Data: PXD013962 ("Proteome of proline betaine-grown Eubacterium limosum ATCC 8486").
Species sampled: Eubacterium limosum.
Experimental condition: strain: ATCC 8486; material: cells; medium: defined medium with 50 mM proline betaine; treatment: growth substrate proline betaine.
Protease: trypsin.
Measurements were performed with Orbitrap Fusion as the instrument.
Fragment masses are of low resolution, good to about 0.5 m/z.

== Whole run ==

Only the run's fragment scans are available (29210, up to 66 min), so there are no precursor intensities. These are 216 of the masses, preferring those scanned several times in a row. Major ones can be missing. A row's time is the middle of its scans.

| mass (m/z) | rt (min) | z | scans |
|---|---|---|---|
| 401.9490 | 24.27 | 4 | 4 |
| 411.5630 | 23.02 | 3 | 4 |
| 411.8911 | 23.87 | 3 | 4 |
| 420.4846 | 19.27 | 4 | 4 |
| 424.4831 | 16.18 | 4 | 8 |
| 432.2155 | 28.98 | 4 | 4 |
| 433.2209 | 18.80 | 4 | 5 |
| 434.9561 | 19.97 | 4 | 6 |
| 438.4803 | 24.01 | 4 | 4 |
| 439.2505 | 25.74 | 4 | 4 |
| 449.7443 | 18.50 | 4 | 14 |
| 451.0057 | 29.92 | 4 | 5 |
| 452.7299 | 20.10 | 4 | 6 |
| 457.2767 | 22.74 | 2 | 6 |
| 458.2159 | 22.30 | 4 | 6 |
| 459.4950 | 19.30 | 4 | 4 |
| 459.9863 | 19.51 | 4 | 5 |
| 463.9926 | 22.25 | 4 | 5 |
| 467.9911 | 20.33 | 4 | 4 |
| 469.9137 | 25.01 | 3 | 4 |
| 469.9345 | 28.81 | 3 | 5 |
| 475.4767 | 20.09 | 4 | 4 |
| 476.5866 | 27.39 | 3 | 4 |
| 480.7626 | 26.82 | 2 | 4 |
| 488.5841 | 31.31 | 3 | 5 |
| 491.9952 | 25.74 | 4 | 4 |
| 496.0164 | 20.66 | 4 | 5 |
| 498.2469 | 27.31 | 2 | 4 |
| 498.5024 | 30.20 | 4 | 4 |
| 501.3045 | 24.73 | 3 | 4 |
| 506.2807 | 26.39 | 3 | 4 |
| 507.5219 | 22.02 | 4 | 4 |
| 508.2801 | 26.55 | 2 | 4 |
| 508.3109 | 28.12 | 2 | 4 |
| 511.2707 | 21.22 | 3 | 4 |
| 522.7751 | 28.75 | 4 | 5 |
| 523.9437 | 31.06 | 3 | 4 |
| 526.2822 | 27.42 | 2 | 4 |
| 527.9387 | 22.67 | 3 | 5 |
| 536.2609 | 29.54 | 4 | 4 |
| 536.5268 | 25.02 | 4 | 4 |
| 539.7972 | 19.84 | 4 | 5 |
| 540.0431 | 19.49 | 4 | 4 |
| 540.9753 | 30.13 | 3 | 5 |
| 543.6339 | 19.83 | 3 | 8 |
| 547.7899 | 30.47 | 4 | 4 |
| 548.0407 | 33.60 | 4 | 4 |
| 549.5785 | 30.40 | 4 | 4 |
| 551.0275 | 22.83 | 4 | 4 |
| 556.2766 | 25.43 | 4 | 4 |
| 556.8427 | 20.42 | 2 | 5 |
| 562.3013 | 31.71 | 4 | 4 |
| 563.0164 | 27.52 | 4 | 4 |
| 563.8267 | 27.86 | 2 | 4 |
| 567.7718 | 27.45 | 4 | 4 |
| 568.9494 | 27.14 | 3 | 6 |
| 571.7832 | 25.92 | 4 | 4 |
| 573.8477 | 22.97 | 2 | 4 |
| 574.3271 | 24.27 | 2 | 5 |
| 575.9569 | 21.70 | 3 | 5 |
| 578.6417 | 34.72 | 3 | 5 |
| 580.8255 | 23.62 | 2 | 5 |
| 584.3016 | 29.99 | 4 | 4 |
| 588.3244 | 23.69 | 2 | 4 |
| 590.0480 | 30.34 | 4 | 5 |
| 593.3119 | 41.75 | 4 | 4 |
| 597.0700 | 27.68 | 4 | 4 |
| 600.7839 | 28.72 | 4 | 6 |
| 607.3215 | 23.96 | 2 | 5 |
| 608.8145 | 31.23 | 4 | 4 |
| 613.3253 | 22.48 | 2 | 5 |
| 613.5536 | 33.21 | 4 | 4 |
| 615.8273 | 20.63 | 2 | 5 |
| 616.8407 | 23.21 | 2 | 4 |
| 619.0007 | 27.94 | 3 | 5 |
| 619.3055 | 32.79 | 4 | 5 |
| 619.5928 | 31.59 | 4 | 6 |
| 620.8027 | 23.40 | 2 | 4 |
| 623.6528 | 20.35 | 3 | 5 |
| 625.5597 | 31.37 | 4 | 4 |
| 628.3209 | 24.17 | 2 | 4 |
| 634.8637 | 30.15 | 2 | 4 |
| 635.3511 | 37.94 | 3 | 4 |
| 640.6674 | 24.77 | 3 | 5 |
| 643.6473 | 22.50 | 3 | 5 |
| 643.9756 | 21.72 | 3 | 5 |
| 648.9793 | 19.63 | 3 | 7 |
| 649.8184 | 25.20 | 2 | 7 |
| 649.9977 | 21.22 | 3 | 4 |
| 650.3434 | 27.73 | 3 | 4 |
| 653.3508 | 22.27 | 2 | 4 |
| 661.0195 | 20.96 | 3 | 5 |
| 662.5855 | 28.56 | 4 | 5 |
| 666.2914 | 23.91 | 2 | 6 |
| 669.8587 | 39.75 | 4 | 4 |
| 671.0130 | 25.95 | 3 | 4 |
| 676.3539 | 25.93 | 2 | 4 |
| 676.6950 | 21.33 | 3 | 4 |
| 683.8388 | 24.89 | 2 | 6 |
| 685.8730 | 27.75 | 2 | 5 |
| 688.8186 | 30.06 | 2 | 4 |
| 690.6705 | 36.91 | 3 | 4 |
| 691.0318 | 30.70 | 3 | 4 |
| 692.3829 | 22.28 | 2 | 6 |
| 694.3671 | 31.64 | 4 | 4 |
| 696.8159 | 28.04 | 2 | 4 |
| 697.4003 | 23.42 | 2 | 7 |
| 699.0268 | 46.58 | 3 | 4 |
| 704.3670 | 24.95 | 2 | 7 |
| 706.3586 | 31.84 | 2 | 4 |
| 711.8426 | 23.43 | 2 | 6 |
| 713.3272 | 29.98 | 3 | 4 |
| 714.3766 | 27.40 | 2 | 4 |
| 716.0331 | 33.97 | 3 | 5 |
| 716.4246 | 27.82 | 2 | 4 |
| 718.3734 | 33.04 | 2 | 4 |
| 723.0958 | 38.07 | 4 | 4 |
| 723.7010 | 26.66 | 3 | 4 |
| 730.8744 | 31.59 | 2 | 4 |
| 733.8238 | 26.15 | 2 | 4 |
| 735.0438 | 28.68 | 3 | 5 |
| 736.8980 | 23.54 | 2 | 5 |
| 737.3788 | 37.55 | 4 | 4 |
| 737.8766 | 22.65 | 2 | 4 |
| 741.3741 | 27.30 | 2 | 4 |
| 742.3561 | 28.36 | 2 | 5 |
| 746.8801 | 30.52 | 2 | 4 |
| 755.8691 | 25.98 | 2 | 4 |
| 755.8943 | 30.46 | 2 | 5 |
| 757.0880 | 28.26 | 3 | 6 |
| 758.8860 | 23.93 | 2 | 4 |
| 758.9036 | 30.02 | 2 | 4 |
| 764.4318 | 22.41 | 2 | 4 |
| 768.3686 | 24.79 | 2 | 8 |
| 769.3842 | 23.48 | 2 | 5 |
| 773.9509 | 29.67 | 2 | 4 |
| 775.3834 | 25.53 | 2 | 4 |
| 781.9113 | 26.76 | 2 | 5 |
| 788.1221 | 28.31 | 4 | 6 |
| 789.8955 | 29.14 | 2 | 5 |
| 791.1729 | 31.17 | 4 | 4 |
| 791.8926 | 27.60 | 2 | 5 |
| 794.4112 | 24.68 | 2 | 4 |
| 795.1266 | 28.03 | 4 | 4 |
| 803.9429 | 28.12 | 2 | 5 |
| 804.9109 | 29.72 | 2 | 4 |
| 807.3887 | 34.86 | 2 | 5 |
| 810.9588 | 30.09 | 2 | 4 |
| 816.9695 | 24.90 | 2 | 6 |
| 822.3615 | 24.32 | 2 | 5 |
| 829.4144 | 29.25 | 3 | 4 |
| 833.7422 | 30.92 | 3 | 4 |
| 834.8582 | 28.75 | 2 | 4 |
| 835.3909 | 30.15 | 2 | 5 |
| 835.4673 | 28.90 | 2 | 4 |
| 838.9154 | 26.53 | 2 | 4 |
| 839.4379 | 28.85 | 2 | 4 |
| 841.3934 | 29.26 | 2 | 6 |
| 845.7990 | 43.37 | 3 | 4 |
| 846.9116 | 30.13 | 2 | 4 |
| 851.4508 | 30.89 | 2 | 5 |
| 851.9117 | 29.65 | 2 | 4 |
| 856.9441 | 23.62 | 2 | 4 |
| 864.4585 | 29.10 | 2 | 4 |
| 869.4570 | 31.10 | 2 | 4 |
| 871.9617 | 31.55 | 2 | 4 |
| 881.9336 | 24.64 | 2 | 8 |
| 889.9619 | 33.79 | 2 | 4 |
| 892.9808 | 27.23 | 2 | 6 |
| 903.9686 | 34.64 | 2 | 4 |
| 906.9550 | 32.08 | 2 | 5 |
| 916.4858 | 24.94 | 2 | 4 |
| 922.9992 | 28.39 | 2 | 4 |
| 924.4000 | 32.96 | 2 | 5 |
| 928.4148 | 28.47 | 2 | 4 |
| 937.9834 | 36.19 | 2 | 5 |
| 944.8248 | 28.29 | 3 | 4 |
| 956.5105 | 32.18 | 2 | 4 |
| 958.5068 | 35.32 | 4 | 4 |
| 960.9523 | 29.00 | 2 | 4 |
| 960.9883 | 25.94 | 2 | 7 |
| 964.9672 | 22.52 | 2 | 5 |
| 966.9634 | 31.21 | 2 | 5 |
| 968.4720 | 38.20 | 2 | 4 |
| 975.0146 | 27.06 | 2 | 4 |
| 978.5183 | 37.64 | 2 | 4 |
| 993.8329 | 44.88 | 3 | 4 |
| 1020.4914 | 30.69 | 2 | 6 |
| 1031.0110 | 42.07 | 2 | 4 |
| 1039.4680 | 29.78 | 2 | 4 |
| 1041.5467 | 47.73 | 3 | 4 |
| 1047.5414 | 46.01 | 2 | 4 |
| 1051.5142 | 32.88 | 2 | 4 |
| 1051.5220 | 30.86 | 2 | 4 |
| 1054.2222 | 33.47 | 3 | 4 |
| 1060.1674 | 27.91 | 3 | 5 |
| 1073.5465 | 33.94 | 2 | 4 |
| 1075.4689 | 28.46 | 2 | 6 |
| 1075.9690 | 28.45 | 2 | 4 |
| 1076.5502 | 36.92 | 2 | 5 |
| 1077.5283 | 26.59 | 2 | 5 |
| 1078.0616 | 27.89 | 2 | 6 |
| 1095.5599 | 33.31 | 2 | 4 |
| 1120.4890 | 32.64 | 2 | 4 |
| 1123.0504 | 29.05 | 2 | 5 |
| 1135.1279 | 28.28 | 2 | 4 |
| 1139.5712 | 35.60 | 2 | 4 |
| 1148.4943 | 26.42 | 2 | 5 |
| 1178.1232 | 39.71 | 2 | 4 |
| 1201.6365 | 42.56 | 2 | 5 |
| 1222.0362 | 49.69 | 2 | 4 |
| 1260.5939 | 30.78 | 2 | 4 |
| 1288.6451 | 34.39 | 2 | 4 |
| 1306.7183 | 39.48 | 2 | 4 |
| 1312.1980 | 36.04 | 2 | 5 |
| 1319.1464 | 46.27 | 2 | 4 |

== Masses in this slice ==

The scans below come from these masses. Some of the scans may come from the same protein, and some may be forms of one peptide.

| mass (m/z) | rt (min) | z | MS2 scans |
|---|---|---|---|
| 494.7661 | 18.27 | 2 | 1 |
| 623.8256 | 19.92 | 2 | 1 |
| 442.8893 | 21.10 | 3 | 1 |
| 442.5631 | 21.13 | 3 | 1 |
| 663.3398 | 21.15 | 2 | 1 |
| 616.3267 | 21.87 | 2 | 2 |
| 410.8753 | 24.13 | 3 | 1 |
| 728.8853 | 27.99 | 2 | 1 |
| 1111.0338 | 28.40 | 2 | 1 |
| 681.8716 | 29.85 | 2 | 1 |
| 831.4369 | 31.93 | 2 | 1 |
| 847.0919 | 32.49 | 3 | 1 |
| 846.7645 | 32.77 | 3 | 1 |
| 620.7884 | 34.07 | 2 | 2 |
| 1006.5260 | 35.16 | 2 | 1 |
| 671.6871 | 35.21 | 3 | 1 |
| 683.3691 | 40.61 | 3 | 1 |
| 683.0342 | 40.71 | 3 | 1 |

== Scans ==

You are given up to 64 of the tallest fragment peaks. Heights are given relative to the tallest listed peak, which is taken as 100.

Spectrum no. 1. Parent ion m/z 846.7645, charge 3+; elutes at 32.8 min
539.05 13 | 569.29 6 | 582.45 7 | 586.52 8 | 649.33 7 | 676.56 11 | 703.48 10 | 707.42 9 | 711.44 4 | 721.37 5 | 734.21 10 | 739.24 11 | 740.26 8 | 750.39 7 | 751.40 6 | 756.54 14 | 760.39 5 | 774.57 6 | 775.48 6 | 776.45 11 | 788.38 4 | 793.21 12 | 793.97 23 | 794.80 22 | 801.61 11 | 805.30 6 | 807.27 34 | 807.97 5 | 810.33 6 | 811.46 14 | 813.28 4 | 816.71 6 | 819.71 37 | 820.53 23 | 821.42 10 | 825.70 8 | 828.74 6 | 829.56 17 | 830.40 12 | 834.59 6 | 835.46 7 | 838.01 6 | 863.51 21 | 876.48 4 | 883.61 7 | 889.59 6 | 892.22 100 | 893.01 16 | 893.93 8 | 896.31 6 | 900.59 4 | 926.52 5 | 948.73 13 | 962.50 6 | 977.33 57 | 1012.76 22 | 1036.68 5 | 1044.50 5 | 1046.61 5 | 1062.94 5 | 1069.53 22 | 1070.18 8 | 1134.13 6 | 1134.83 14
Best candidate: ASIENAGIGIFNGMSPEVHPTALGR
Confidence in the match: 0.99
Alternative assignments: nothing close
Ions assigned: y10^2+ 539.05; b6-NH3 569.29; y13^2+ 676.56; b8 or y22^3+ 756.54; y15^2+ 807.27; b9 813.28; y16^2+ 863.51; y17^2+ 892.22; b10 926.52; y18^2+ 948.73; y19^2+ 977.33; y20^2+ 1012.76; y21^2+ 1069.53; y22^2+ 1134.13

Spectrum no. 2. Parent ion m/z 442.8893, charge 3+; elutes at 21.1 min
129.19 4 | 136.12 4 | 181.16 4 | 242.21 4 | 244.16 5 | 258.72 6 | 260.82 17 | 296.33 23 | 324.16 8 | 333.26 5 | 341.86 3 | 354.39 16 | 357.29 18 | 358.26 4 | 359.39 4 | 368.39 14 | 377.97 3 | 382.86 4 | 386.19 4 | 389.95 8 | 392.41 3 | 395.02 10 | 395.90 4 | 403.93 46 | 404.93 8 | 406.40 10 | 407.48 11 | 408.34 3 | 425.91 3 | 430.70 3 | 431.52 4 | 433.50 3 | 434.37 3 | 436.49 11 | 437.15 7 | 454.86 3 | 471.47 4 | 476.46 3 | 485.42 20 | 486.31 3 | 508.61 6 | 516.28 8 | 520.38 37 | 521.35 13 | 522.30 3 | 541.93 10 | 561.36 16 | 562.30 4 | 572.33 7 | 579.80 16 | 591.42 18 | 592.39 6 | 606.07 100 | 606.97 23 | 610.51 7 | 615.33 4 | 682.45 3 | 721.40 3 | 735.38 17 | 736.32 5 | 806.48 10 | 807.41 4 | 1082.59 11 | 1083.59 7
Best candidate: KQ[Deamidated]EEGYAYIKP
Confidence in the match: 0.65
Alternative assignments: KQEEGYAYIKP at M+1 [0.05]; something unlisted [0.30]
Ions assigned under the best match: imm. Y 136.12; y2 244.16; b4^2+ 258.72; y4^2+ 260.82; y5^2+ 296.33; y3 357.29; y3 M+1 358.26; y6^2+ 377.97; b7^2+ 403.93; y7^2+ 406.40; b4 516.28; y4 520.38; y4 M+1 521.35; y5 591.42; y5 M+1 592.39; b10^2+ 606.07

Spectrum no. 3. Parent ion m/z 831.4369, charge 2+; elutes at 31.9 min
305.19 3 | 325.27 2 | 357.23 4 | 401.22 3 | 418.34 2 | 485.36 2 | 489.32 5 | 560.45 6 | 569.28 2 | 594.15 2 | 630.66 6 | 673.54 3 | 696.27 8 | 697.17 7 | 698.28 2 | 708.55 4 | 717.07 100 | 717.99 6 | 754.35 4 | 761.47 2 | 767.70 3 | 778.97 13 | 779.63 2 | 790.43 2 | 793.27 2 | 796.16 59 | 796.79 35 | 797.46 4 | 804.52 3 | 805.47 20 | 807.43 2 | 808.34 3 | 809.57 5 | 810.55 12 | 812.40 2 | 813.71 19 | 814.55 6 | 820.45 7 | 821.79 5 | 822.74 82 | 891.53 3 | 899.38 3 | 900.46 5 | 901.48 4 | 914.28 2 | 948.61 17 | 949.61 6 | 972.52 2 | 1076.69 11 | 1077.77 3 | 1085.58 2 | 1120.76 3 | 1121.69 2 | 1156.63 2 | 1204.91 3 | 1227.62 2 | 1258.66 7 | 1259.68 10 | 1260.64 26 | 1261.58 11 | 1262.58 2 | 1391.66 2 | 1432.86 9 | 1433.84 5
Best candidate: QTPMQQGAFLAALSAK
Confidence in the match: 0.99
Alternative assignments: nothing close
Ions assigned: y3 305.19; y4-NH3 401.22; y4 418.34; y5 489.32; y6 560.45; b5-NH3 569.28; y7 673.54; b6-H2O 696.27; y14^2+ 717.07; b7-NH3 754.35; precursor-H2O^2+ 822.74; y9 891.53; y10 948.61; y10 M+1 949.61; b9-NH3 972.52; y11 1076.69; y11 M+1 1077.77; b10-NH3 1085.58; b11-NH3 1156.63; b12-NH3 1227.62; y14 1432.86; y14 M+1 1433.84

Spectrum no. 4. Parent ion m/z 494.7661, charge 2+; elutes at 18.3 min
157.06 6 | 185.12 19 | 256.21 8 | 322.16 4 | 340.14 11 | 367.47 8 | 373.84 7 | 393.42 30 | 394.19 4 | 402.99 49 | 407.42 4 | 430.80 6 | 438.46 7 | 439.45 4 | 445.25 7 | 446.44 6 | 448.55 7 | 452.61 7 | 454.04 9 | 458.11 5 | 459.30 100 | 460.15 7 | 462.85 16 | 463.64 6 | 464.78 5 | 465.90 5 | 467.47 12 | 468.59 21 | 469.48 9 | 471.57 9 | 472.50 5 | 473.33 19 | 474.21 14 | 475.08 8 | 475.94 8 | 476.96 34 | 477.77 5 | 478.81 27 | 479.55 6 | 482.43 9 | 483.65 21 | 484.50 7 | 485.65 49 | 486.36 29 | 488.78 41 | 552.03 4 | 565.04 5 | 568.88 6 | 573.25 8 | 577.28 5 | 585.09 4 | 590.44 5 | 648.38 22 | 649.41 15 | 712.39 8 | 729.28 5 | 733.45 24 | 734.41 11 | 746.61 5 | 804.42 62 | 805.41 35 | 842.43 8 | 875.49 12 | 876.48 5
Best candidate: IAAC[Carbamidomethyl]QNALK
Confidence in the match: 0.99
Alternative assignments: nothing close
Ions assigned: a2 157.06; b2 185.12; b3 256.21; y7^2+ 402.99; y4 445.25; precursor-H2O^2+ 485.65; y5 573.25; b7-NH3 712.39; b7 729.28; y6 733.45; y6 M+1 734.41; y7 804.42; y7 M+1 805.41; b8 842.43; y8 875.49; y8 M+1 876.48

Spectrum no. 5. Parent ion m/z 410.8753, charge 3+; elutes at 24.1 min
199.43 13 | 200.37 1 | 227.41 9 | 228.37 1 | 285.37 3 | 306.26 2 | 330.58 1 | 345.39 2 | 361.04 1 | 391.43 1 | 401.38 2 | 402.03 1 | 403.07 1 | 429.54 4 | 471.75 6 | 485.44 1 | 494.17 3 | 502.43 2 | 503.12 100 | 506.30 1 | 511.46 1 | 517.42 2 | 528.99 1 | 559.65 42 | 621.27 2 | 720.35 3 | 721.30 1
Best candidate: ILFHVDDTDR
Confidence in the match: 0.99
Alternative assignments: nothing close
Ions assigned: a2 199.43; b2 227.41; y7^2+ 429.54; y8^2+ 503.12; y9^2+ 559.65; y5 621.27; y6 720.35; y6 M+1 721.30

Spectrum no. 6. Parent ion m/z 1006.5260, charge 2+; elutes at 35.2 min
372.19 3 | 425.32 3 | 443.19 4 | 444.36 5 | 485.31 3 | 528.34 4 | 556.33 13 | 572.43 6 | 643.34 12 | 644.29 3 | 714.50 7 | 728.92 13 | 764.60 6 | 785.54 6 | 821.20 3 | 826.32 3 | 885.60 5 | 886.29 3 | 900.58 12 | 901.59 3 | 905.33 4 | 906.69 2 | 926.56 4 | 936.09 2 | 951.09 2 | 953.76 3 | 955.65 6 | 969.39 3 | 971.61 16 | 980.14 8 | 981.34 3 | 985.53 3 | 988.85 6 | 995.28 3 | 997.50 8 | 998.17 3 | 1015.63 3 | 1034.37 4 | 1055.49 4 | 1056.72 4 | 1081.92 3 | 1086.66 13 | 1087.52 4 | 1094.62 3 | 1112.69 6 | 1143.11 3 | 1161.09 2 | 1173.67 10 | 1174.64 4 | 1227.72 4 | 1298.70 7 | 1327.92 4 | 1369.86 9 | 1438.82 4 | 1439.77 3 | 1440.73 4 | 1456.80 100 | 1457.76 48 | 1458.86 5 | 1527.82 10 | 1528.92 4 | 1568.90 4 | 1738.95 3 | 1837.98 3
Best candidate: LEELAPWSSVDAAAQGIVR
Confidence in the match: 0.99
Alternative assignments: nothing close
Ions assigned: b3 372.19; y4 444.36; b4 485.31; a5 528.34; b5 556.33; y5 572.43; y6 643.34; y6 M+1 644.29; y7 714.50; y14^2+ 728.92; y15^2+ 764.60; y8 785.54; y16^2+ 821.20; y17^2+ 885.60; y9 900.58; y9 M+1 901.59; b8 926.56; a9 985.53; y11 1086.66; y11 M+1 1087.52; b10-H2O 1094.62; b10 1112.69; y12 1173.67; y12 M+1 1174.64; b11 1227.72; b12 1298.70; b13 1369.86; y14-H2O 1438.82; b14 1440.73; y14 1456.80; y14 M+1 1457.76; y15 1527.82; y15 M+1 1528.92; b15 1568.90; b17 1738.95; b18 1837.98

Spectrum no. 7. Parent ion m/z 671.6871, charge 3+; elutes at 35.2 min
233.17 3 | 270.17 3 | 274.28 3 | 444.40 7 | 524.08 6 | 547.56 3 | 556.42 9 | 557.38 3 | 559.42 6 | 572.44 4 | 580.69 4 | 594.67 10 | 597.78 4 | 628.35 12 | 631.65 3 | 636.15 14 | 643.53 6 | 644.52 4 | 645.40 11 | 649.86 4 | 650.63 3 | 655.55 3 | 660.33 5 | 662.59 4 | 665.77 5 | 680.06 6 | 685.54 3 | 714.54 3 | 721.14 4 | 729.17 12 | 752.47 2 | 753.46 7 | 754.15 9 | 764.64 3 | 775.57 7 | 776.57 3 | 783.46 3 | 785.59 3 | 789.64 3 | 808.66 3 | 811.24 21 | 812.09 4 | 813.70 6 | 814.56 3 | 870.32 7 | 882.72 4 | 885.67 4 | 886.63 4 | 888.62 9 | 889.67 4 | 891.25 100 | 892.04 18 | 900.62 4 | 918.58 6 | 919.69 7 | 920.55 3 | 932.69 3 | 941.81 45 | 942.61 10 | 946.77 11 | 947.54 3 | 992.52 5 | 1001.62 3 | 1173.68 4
Best candidate: LEELAPWSSVDAAAQGIVR at M+1
Confidence in the match: 0.99
Alternative assignments: nothing close
Ions assigned: y2 274.28; y4 444.40; b5 556.42; b5 M+1 557.38; y5 572.44; y6 643.53; b13^2+ 685.54; y7 714.54; y14^2+ 729.17; y15^2+ 764.64; y8 785.59; y17^2+ 885.67; y9 900.62; b18^2+ 919.69; y12 1173.68

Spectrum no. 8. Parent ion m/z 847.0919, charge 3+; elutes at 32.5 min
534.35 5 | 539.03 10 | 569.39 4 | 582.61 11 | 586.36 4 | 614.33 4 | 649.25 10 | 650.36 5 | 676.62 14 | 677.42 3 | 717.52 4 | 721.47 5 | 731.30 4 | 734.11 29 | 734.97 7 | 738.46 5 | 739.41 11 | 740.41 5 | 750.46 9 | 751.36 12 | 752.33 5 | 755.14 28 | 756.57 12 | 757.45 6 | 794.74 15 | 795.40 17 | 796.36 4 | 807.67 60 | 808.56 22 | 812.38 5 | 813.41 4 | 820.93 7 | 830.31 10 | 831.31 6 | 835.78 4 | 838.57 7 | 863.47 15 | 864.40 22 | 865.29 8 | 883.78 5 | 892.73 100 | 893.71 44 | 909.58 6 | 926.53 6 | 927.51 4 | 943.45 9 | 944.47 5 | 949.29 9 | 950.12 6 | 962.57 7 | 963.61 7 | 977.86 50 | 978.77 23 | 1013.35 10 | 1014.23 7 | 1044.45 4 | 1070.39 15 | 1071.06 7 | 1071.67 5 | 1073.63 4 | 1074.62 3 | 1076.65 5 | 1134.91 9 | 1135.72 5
Relative to scan 1, this peptide measures about 0.98 Da heavier. Shared peaks include scan 1's b10, y13^2+ and y15^2+.
Best candidate: ASIENAGIGIFN[Deamidated]GMSPEVHPTALGR
Confidence in the match: 0.90
Alternative assignments: nothing close
Ions assigned: y10^2+ or y15^3+ 539.03; y11^2+ 582.61; b6 586.36; y13^2+ 676.62; y14^2+ 734.11; b8-NH3 739.41; b8-NH3 M+1 740.41; y7 751.36; y7 M+1 752.33; b8 756.57; b8 M+1 757.45; y23^3+ 794.74; b9-H2O 795.40; y15^2+ 807.67; y16^2+ 864.40; y17^2+ 892.73; b10 926.53; b10 M+1 927.51; y18^2+ 949.29; y19^2+ 977.86; y20^2+ 1013.35; y21^2+ 1070.39; b11 1073.63; b11 M+1 1074.62; y10 1076.65; y22^2+ 1134.91

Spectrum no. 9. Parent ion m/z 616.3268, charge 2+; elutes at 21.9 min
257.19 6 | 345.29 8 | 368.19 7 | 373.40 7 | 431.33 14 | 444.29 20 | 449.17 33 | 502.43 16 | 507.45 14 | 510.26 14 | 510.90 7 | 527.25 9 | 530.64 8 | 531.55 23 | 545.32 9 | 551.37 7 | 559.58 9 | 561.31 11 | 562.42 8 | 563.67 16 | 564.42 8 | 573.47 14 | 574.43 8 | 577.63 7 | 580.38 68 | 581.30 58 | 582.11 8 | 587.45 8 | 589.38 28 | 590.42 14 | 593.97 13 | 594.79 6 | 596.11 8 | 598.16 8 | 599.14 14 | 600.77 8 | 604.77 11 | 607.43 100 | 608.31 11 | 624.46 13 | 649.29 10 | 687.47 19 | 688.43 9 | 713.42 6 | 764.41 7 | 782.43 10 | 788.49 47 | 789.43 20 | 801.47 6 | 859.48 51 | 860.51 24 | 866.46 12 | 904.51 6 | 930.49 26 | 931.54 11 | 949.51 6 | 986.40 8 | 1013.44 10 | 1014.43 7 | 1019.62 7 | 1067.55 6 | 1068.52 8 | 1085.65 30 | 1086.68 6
Best candidate: LGMAATNAANAVK
Confidence in the match: 0.99
Alternative assignments: nothing close
Ions assigned: a4 345.29; b4 373.40; y4 431.33; b5 444.29; y5 502.43; b6-H2O 527.25; y11^2+ 531.55; b6 545.32; y6 573.47; precursor-H2O^2+ 607.43; y7 687.47; y7 M+1 688.43; b8-NH3 713.42; y8 788.49; y8 M+1 789.43; b9 801.47; y9 859.48; y9 M+1 860.51; y10 930.49; y10 M+1 931.54; b11 986.40; b12-H2O 1067.55; b12-NH3 1068.52; b12 1085.65; b12 M+1 1086.68

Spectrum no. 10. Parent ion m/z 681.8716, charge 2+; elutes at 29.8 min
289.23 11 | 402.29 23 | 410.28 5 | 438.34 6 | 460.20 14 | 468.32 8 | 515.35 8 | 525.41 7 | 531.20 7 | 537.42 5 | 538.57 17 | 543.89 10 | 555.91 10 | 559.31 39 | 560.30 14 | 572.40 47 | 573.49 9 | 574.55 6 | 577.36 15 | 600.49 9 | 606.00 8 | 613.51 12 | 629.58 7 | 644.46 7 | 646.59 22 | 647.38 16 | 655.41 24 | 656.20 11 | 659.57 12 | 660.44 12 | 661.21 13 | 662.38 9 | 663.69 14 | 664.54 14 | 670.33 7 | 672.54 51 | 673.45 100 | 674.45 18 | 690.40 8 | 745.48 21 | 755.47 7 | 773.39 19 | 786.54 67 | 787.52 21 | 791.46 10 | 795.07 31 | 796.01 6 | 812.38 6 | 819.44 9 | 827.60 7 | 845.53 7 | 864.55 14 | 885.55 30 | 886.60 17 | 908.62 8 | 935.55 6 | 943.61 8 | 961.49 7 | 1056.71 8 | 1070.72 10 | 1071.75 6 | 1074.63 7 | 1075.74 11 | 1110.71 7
Best candidate: EYGQVITGLINR
Confidence in the match: 0.99
Alternative assignments: nothing close
Ions assigned: y2 289.23; y3 402.29; b4-H2O 460.20; y4 515.35; b5-H2O 559.31; y5 572.40; y5 M+1 573.49; b5 577.36; y6-H2O 655.41; precursor-H2O^2+ 672.54; y6 673.45; y6 M+1 674.45; b6 690.40; b7-H2O 773.39; y7 786.54; y7 M+1 787.52; b7 791.46; y8 885.55; y8 M+1 886.60; b9-H2O 943.61; b9 961.49; b10-H2O 1056.71; y10 1070.72; y10 M+1 1071.75; b10 1074.63

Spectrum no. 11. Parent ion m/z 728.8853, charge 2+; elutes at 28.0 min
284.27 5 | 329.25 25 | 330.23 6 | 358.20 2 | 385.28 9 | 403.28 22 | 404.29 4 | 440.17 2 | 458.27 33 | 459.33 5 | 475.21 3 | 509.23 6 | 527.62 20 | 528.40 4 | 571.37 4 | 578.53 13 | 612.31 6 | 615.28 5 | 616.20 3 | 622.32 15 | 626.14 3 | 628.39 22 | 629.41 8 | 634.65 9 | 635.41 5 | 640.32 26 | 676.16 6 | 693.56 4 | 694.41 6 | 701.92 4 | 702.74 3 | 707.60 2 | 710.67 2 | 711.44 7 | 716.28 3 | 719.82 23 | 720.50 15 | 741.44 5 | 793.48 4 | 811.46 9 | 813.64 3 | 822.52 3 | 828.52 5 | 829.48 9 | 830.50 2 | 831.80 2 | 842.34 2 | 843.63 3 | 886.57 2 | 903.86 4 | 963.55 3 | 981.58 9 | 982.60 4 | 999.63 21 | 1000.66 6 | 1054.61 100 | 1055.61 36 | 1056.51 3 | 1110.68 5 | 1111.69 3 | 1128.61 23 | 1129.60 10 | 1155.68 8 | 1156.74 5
Best candidate: STLTPESLGIEPGR
Confidence in the match: 0.99
Alternative assignments: nothing close
Ions assigned: b3-H2O 284.27; y3 329.25; b4-H2O 385.28; b4 403.28; b4 M+1 404.29; y4 458.27; y4 M+1 459.33; y5 571.37; y11^2+ 578.53; y6 628.39; b6 629.41; b7 716.28; precursor-H2O^2+ 719.82; y7 741.44; b8-H2O or y8-NH3 811.46; y8 828.52; b8 829.48; b8 M+1 830.50; b9 886.57; b10-H2O 981.58; b10-H2O M+1 982.60; b10 999.63; b10 M+1 1000.66; y10 1054.61; y10 M+1 1055.61; b11-H2O 1110.68; b11-H2O M+1 1111.69; b11 1128.61; b11 M+1 1129.60; y11 1155.68; y11 M+1 1156.74

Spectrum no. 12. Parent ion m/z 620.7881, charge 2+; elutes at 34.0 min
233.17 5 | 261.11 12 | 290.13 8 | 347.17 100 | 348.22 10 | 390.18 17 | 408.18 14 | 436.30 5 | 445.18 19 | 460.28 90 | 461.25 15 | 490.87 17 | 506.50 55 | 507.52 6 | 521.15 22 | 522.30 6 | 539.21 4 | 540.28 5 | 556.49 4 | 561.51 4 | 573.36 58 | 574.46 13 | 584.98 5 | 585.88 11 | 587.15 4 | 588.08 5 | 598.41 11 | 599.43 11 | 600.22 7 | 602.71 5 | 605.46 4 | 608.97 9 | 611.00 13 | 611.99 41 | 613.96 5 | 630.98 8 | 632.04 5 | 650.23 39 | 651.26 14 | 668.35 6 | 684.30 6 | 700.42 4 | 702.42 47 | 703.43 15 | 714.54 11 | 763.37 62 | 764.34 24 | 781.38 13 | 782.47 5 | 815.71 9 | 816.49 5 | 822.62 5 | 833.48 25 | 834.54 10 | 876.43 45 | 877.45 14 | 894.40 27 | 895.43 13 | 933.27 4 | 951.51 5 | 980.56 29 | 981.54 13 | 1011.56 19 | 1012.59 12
Best candidate: EMFMEILGDR
Confidence in the match: 0.99
Alternative assignments: nothing close
Ions assigned: a2 233.17; b2 261.11; y2 290.13; y3 347.17; b3-H2O 390.18; b3 408.18; y4 460.28; y4 M+1 461.25; y8^2+ 490.87; b4-H2O 521.15; b4-H2O M+1 522.30; b4 539.21; y5 573.36; y5 M+1 574.46; precursor-H2O^2+ 611.99; b5-H2O 650.23; b5-H2O M+1 651.26; b5 668.35; y6-H2O 684.30; y6 702.42; y6 M+1 703.43; b6-H2O 763.37; b6-H2O M+1 764.34; b6 781.38; b6 M+1 782.47; y7 833.48; y7 M+1 834.54; b7-H2O 876.43; b7-H2O M+1 877.45; b7 894.40; b7 M+1 895.43; b8 951.51; y8 980.56; y8 M+1 981.54

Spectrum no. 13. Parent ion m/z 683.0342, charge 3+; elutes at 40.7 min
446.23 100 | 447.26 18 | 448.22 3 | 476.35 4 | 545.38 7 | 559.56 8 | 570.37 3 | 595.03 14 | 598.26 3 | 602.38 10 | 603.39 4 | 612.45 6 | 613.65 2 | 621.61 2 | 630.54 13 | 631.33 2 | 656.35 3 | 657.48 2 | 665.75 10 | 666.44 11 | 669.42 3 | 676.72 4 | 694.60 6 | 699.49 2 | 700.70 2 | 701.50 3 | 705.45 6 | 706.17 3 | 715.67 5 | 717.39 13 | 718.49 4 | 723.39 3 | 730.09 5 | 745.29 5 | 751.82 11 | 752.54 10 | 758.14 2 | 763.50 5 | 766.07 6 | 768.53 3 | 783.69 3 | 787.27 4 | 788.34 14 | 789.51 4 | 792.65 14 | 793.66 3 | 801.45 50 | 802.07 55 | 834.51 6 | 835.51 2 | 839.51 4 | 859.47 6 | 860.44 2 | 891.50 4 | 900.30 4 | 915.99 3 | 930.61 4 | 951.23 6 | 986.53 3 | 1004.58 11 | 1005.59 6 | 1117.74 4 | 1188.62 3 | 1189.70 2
Best candidate: TFNISTVAGIIAAADGVPMAK
Confidence in the match: 0.99
Alternative assignments: nothing close
Ions assigned: y4 446.23; y4 M+1 447.26; b4 476.35; y5 545.38; b12^2+ 595.03; y6 602.38; y6 M+1 603.39; b13^2+ 630.54; b14^2+ 665.75; y7 717.39; y7 M+1 718.49; b15^2+ 723.39; b16^2+ 751.82; b7 763.50; y8 788.34; y8 M+1 789.51; b17-H2O^2+ 792.65; b17^2+ 801.45; b8 834.51; b8 M+1 835.51; y9 859.47; y9 M+1 860.44; b9 891.50; y10 930.61; b10-H2O 986.53; b10 1004.58; b10 M+1 1005.59; b11 1117.74; b12 1188.62; b12 M+1 1189.70

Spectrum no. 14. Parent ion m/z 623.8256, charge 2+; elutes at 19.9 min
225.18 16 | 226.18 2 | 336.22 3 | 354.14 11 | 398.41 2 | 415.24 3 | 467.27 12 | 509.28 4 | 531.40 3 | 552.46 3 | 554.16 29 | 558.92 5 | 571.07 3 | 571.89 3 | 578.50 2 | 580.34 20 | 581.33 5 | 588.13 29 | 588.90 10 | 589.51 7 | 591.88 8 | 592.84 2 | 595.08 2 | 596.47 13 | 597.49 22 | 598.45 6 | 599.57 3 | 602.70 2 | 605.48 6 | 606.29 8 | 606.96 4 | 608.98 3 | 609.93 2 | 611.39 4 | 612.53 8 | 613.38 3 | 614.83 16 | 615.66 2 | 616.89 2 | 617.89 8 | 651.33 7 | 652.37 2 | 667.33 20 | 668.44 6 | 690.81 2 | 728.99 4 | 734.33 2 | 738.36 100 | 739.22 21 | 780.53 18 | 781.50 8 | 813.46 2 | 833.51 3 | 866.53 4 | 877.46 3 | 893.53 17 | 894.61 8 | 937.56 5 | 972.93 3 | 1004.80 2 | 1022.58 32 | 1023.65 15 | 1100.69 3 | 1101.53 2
Best candidate: SHELIASGAAYK
Confidence in the match: 0.99
Alternative assignments: nothing close
Ions assigned: b2 225.18; b3-H2O 336.22; b3 354.14; b4 467.27; y5 509.28; b5 580.34; b5 M+1 581.33; y6 596.47; precursor-H2O^2+ 614.83; b6 651.33; b6 M+1 652.37; y7 667.33; y7 M+1 668.44; b7 738.36; b7 M+1 739.22; y8 780.53; y8 M+1 781.50; b9 866.53; y9 893.53; y9 M+1 894.61; b10 937.56; y10 1022.58; y10 M+1 1023.65; b11 1100.69; b11 M+1 1101.53

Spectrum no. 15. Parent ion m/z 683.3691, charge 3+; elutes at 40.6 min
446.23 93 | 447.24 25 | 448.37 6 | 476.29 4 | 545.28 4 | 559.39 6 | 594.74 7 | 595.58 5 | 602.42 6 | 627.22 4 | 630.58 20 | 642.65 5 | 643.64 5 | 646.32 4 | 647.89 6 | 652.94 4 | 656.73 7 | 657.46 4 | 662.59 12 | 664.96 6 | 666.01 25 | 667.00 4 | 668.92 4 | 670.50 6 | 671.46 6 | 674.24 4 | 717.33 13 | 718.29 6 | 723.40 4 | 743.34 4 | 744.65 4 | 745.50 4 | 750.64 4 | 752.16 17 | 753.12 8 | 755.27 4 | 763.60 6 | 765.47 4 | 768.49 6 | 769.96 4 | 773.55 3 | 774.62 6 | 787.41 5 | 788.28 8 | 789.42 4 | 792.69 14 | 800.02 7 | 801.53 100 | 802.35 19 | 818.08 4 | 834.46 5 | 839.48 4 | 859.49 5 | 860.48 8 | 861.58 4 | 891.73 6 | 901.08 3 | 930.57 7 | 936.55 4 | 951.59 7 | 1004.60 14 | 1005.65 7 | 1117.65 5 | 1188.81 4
Best candidate: TFNISTVAGIIAAADGVPMAK at M+1
Confidence in the match: 0.99
Alternative assignments: nothing close
Ions assigned: y4 446.23; y4 M+1 447.24; b4 476.29; y6 602.42; b13^2+ 630.58; b14^2+ 666.01; y7 717.33; y7 M+1 718.29; b16^2+ 752.16; y8 788.28; y8 M+1 789.42; b17-H2O^2+ 792.69; b17^2+ 801.53; b8 834.46; y9 859.49; y10 930.57; b10 1004.60; b10 M+1 1005.65; b11 1117.65; b12 1188.81

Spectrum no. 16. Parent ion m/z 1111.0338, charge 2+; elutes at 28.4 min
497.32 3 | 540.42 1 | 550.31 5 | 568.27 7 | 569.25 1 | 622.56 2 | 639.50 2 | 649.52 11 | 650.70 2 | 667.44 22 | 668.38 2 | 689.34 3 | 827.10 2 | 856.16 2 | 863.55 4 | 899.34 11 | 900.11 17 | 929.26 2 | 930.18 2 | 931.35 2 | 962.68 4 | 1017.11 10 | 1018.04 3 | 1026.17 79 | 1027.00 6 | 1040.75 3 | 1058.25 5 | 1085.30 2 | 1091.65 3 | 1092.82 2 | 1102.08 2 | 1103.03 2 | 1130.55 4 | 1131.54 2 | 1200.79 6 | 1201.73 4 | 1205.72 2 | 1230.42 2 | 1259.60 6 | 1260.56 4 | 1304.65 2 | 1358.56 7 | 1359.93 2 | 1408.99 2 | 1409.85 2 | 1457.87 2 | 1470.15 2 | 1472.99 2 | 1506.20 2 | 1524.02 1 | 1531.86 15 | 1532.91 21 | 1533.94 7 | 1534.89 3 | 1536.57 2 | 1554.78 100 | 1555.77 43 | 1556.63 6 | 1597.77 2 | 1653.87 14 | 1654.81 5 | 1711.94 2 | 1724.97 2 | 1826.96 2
Best candidate: VAPQTAVPVVENC[Carbamidomethyl]GTGMDTFK
Confidence in the match: 0.99
Alternative assignments: nothing close
Ions assigned: b5 497.32; b6-H2O 550.31; b6 568.27; b6 M+1 569.25; b7-H2O 649.52; b7-H2O M+1 650.70; b7 667.44; b7 M+1 668.38; b9 863.55; b10 962.68; y19-H2O^2+ 1017.11; y19^2+ 1026.17; b11 1091.65; y10 1130.55; y10 M+1 1131.54; b12 1205.72; y11 1259.60; y11 M+1 1260.56; y12 1358.56; y14 1554.78; y14 M+1 1555.77; y15 1653.87; y15 M+1 1654.81; b17 1711.94; b18 1826.96

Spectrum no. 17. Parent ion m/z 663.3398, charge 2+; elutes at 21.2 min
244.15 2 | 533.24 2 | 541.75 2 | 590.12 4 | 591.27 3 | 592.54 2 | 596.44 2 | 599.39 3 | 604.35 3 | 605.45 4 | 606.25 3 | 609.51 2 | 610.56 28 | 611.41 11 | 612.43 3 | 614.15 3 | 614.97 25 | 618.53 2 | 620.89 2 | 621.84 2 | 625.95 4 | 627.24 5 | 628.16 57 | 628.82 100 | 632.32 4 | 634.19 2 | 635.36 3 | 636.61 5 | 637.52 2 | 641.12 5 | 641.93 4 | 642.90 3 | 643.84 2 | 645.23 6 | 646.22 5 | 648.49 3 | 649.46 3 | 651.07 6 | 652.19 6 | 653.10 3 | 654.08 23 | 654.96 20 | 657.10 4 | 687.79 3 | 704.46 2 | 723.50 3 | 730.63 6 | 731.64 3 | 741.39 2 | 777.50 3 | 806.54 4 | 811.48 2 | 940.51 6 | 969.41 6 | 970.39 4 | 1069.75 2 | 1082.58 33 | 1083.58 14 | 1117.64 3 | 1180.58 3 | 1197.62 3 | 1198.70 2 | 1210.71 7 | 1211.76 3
Best candidate: KQEEGYAYIKP
Confidence in the match: 0.99
Alternative assignments: nothing close
Ions assigned: y2 244.15; y10^2+ 599.39; precursor-H2O^2+ 654.08; b7 806.54; y7 811.48; y8 940.51; b8 969.41; b8 M+1 970.39; b9 1082.58; b9 M+1 1083.58; y10-NH3 1180.58; y10 1197.62; y10 M+1 1198.70; b10 1210.71; b10 M+1 1211.76

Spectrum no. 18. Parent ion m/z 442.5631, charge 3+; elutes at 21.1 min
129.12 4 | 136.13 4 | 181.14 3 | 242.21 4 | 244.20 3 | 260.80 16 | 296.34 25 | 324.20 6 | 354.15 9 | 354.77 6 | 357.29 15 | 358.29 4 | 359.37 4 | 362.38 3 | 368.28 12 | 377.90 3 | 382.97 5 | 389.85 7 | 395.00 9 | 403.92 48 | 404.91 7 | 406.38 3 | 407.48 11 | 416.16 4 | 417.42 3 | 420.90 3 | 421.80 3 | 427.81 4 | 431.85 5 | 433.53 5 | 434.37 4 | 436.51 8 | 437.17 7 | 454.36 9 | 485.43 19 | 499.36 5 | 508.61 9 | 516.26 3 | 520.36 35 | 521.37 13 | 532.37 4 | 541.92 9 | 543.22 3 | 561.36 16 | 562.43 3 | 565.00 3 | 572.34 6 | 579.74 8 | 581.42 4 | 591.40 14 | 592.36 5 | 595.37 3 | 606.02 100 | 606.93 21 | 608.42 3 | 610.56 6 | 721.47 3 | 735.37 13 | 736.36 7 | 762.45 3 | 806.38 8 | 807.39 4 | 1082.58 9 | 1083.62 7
The same neutral mass as scan 17, in a different charge state and at about the same time. Shared peaks include scan 17's b7, b9 and y2.
Best candidate: KQEEGYAYIKP
Confidence in the match: 0.99
Alternative assignments: nothing close
Ions assigned: b2^2+ 129.12; imm. Y 136.13; y2 244.20; y4^2+ 260.80; y5^2+ 296.34; y3 357.29; b6^2+ or b3-H2O 368.28; y6^2+ 377.90; b7-H2O^2+ 395.00; b7^2+ 403.92; y7^2+ 406.38; b8^2+ 485.43; y4 520.36; y4 M+1 521.37; b9^2+ 541.92; b5 572.34; y5 591.40; y5 M+1 592.36; b10^2+ 606.02; b6 735.37; b6 M+1 736.36; b7 806.38; b7 M+1 807.39; b9 1082.58; b9 M+1 1083.62

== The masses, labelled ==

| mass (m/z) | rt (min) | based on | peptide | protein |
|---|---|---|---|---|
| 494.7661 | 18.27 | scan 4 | IAAC[Carbamidomethyl]QNALK | DsrE/DsrF-like family protein (A0AAC9W3I8) |
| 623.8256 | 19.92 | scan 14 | SHELIASGAAYK | trpD |
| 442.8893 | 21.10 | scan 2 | KQ[Deamidated]EEGYAYIKP (uncertain) | DsrE/DsrF-like family protein (A0AAC9W3I8), if the peptide is right |
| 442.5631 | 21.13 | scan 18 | KQEEGYAYIKP | DsrE/DsrF-like family protein (A0AAC9W3I8) |
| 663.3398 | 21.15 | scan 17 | KQEEGYAYIKP | DsrE/DsrF-like family protein (A0AAC9W3I8) |
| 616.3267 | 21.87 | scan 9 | LGMAATNAANAVK | DsrE/DsrF-like family protein (A0AAC9W3I8) |
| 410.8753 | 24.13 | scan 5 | ILFHVDDTDR | DsrE/DsrF-like family protein (A0AAC9W3I8) |
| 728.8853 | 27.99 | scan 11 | STLTPESLGIEPGR | trpD |
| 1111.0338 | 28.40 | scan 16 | VAPQTAVPVVENC[Carbamidomethyl]GTGMDTFK | trpD |
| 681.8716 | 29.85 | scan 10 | EYGQVITGLINR | trpD |
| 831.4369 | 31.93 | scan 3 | QTPMQQGAFLAALSAK | trpD |
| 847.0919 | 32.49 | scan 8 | ASIENAGIGIFN[Deamidated]GMSPEVHPTALGR | trpD |
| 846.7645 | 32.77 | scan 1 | ASIENAGIGIFNGMSPEVHPTALGR | trpD |
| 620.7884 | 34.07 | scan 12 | EMFMEILGDR | trpD |
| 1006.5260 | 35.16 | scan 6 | LEELAPWSSVDAAAQGIVR | trpD |
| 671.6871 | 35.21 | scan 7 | LEELAPWSSVDAAAQGIVR at M+1 | trpD |
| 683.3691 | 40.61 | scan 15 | TFNISTVAGIIAAADGVPMAK at M+1 | trpD |
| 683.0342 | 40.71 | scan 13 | TFNISTVAGIIAAADGVPMAK | trpD |

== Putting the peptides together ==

- Scans 1, 3, 6, 7, 8, 10, 11, 12, 13, 14, 15 and 16: 9 peptides of Anthranilate phosphoribosyltransferase (trpD, A0AAC9W475). These scans cover residues 8-19, 29-54, 76-117, 149-173, 259-291 and 329-340 of its 369 residues.
- Scans 4, 5, 9, 17 and 18: 4 peptides of DsrE/DsrF-like family protein (B2M23_10495, A0AAC9W3I8). These scans cover residues 3-25, 71-79 and 105-115 of its 115 residues. Scan 2 may belong here too.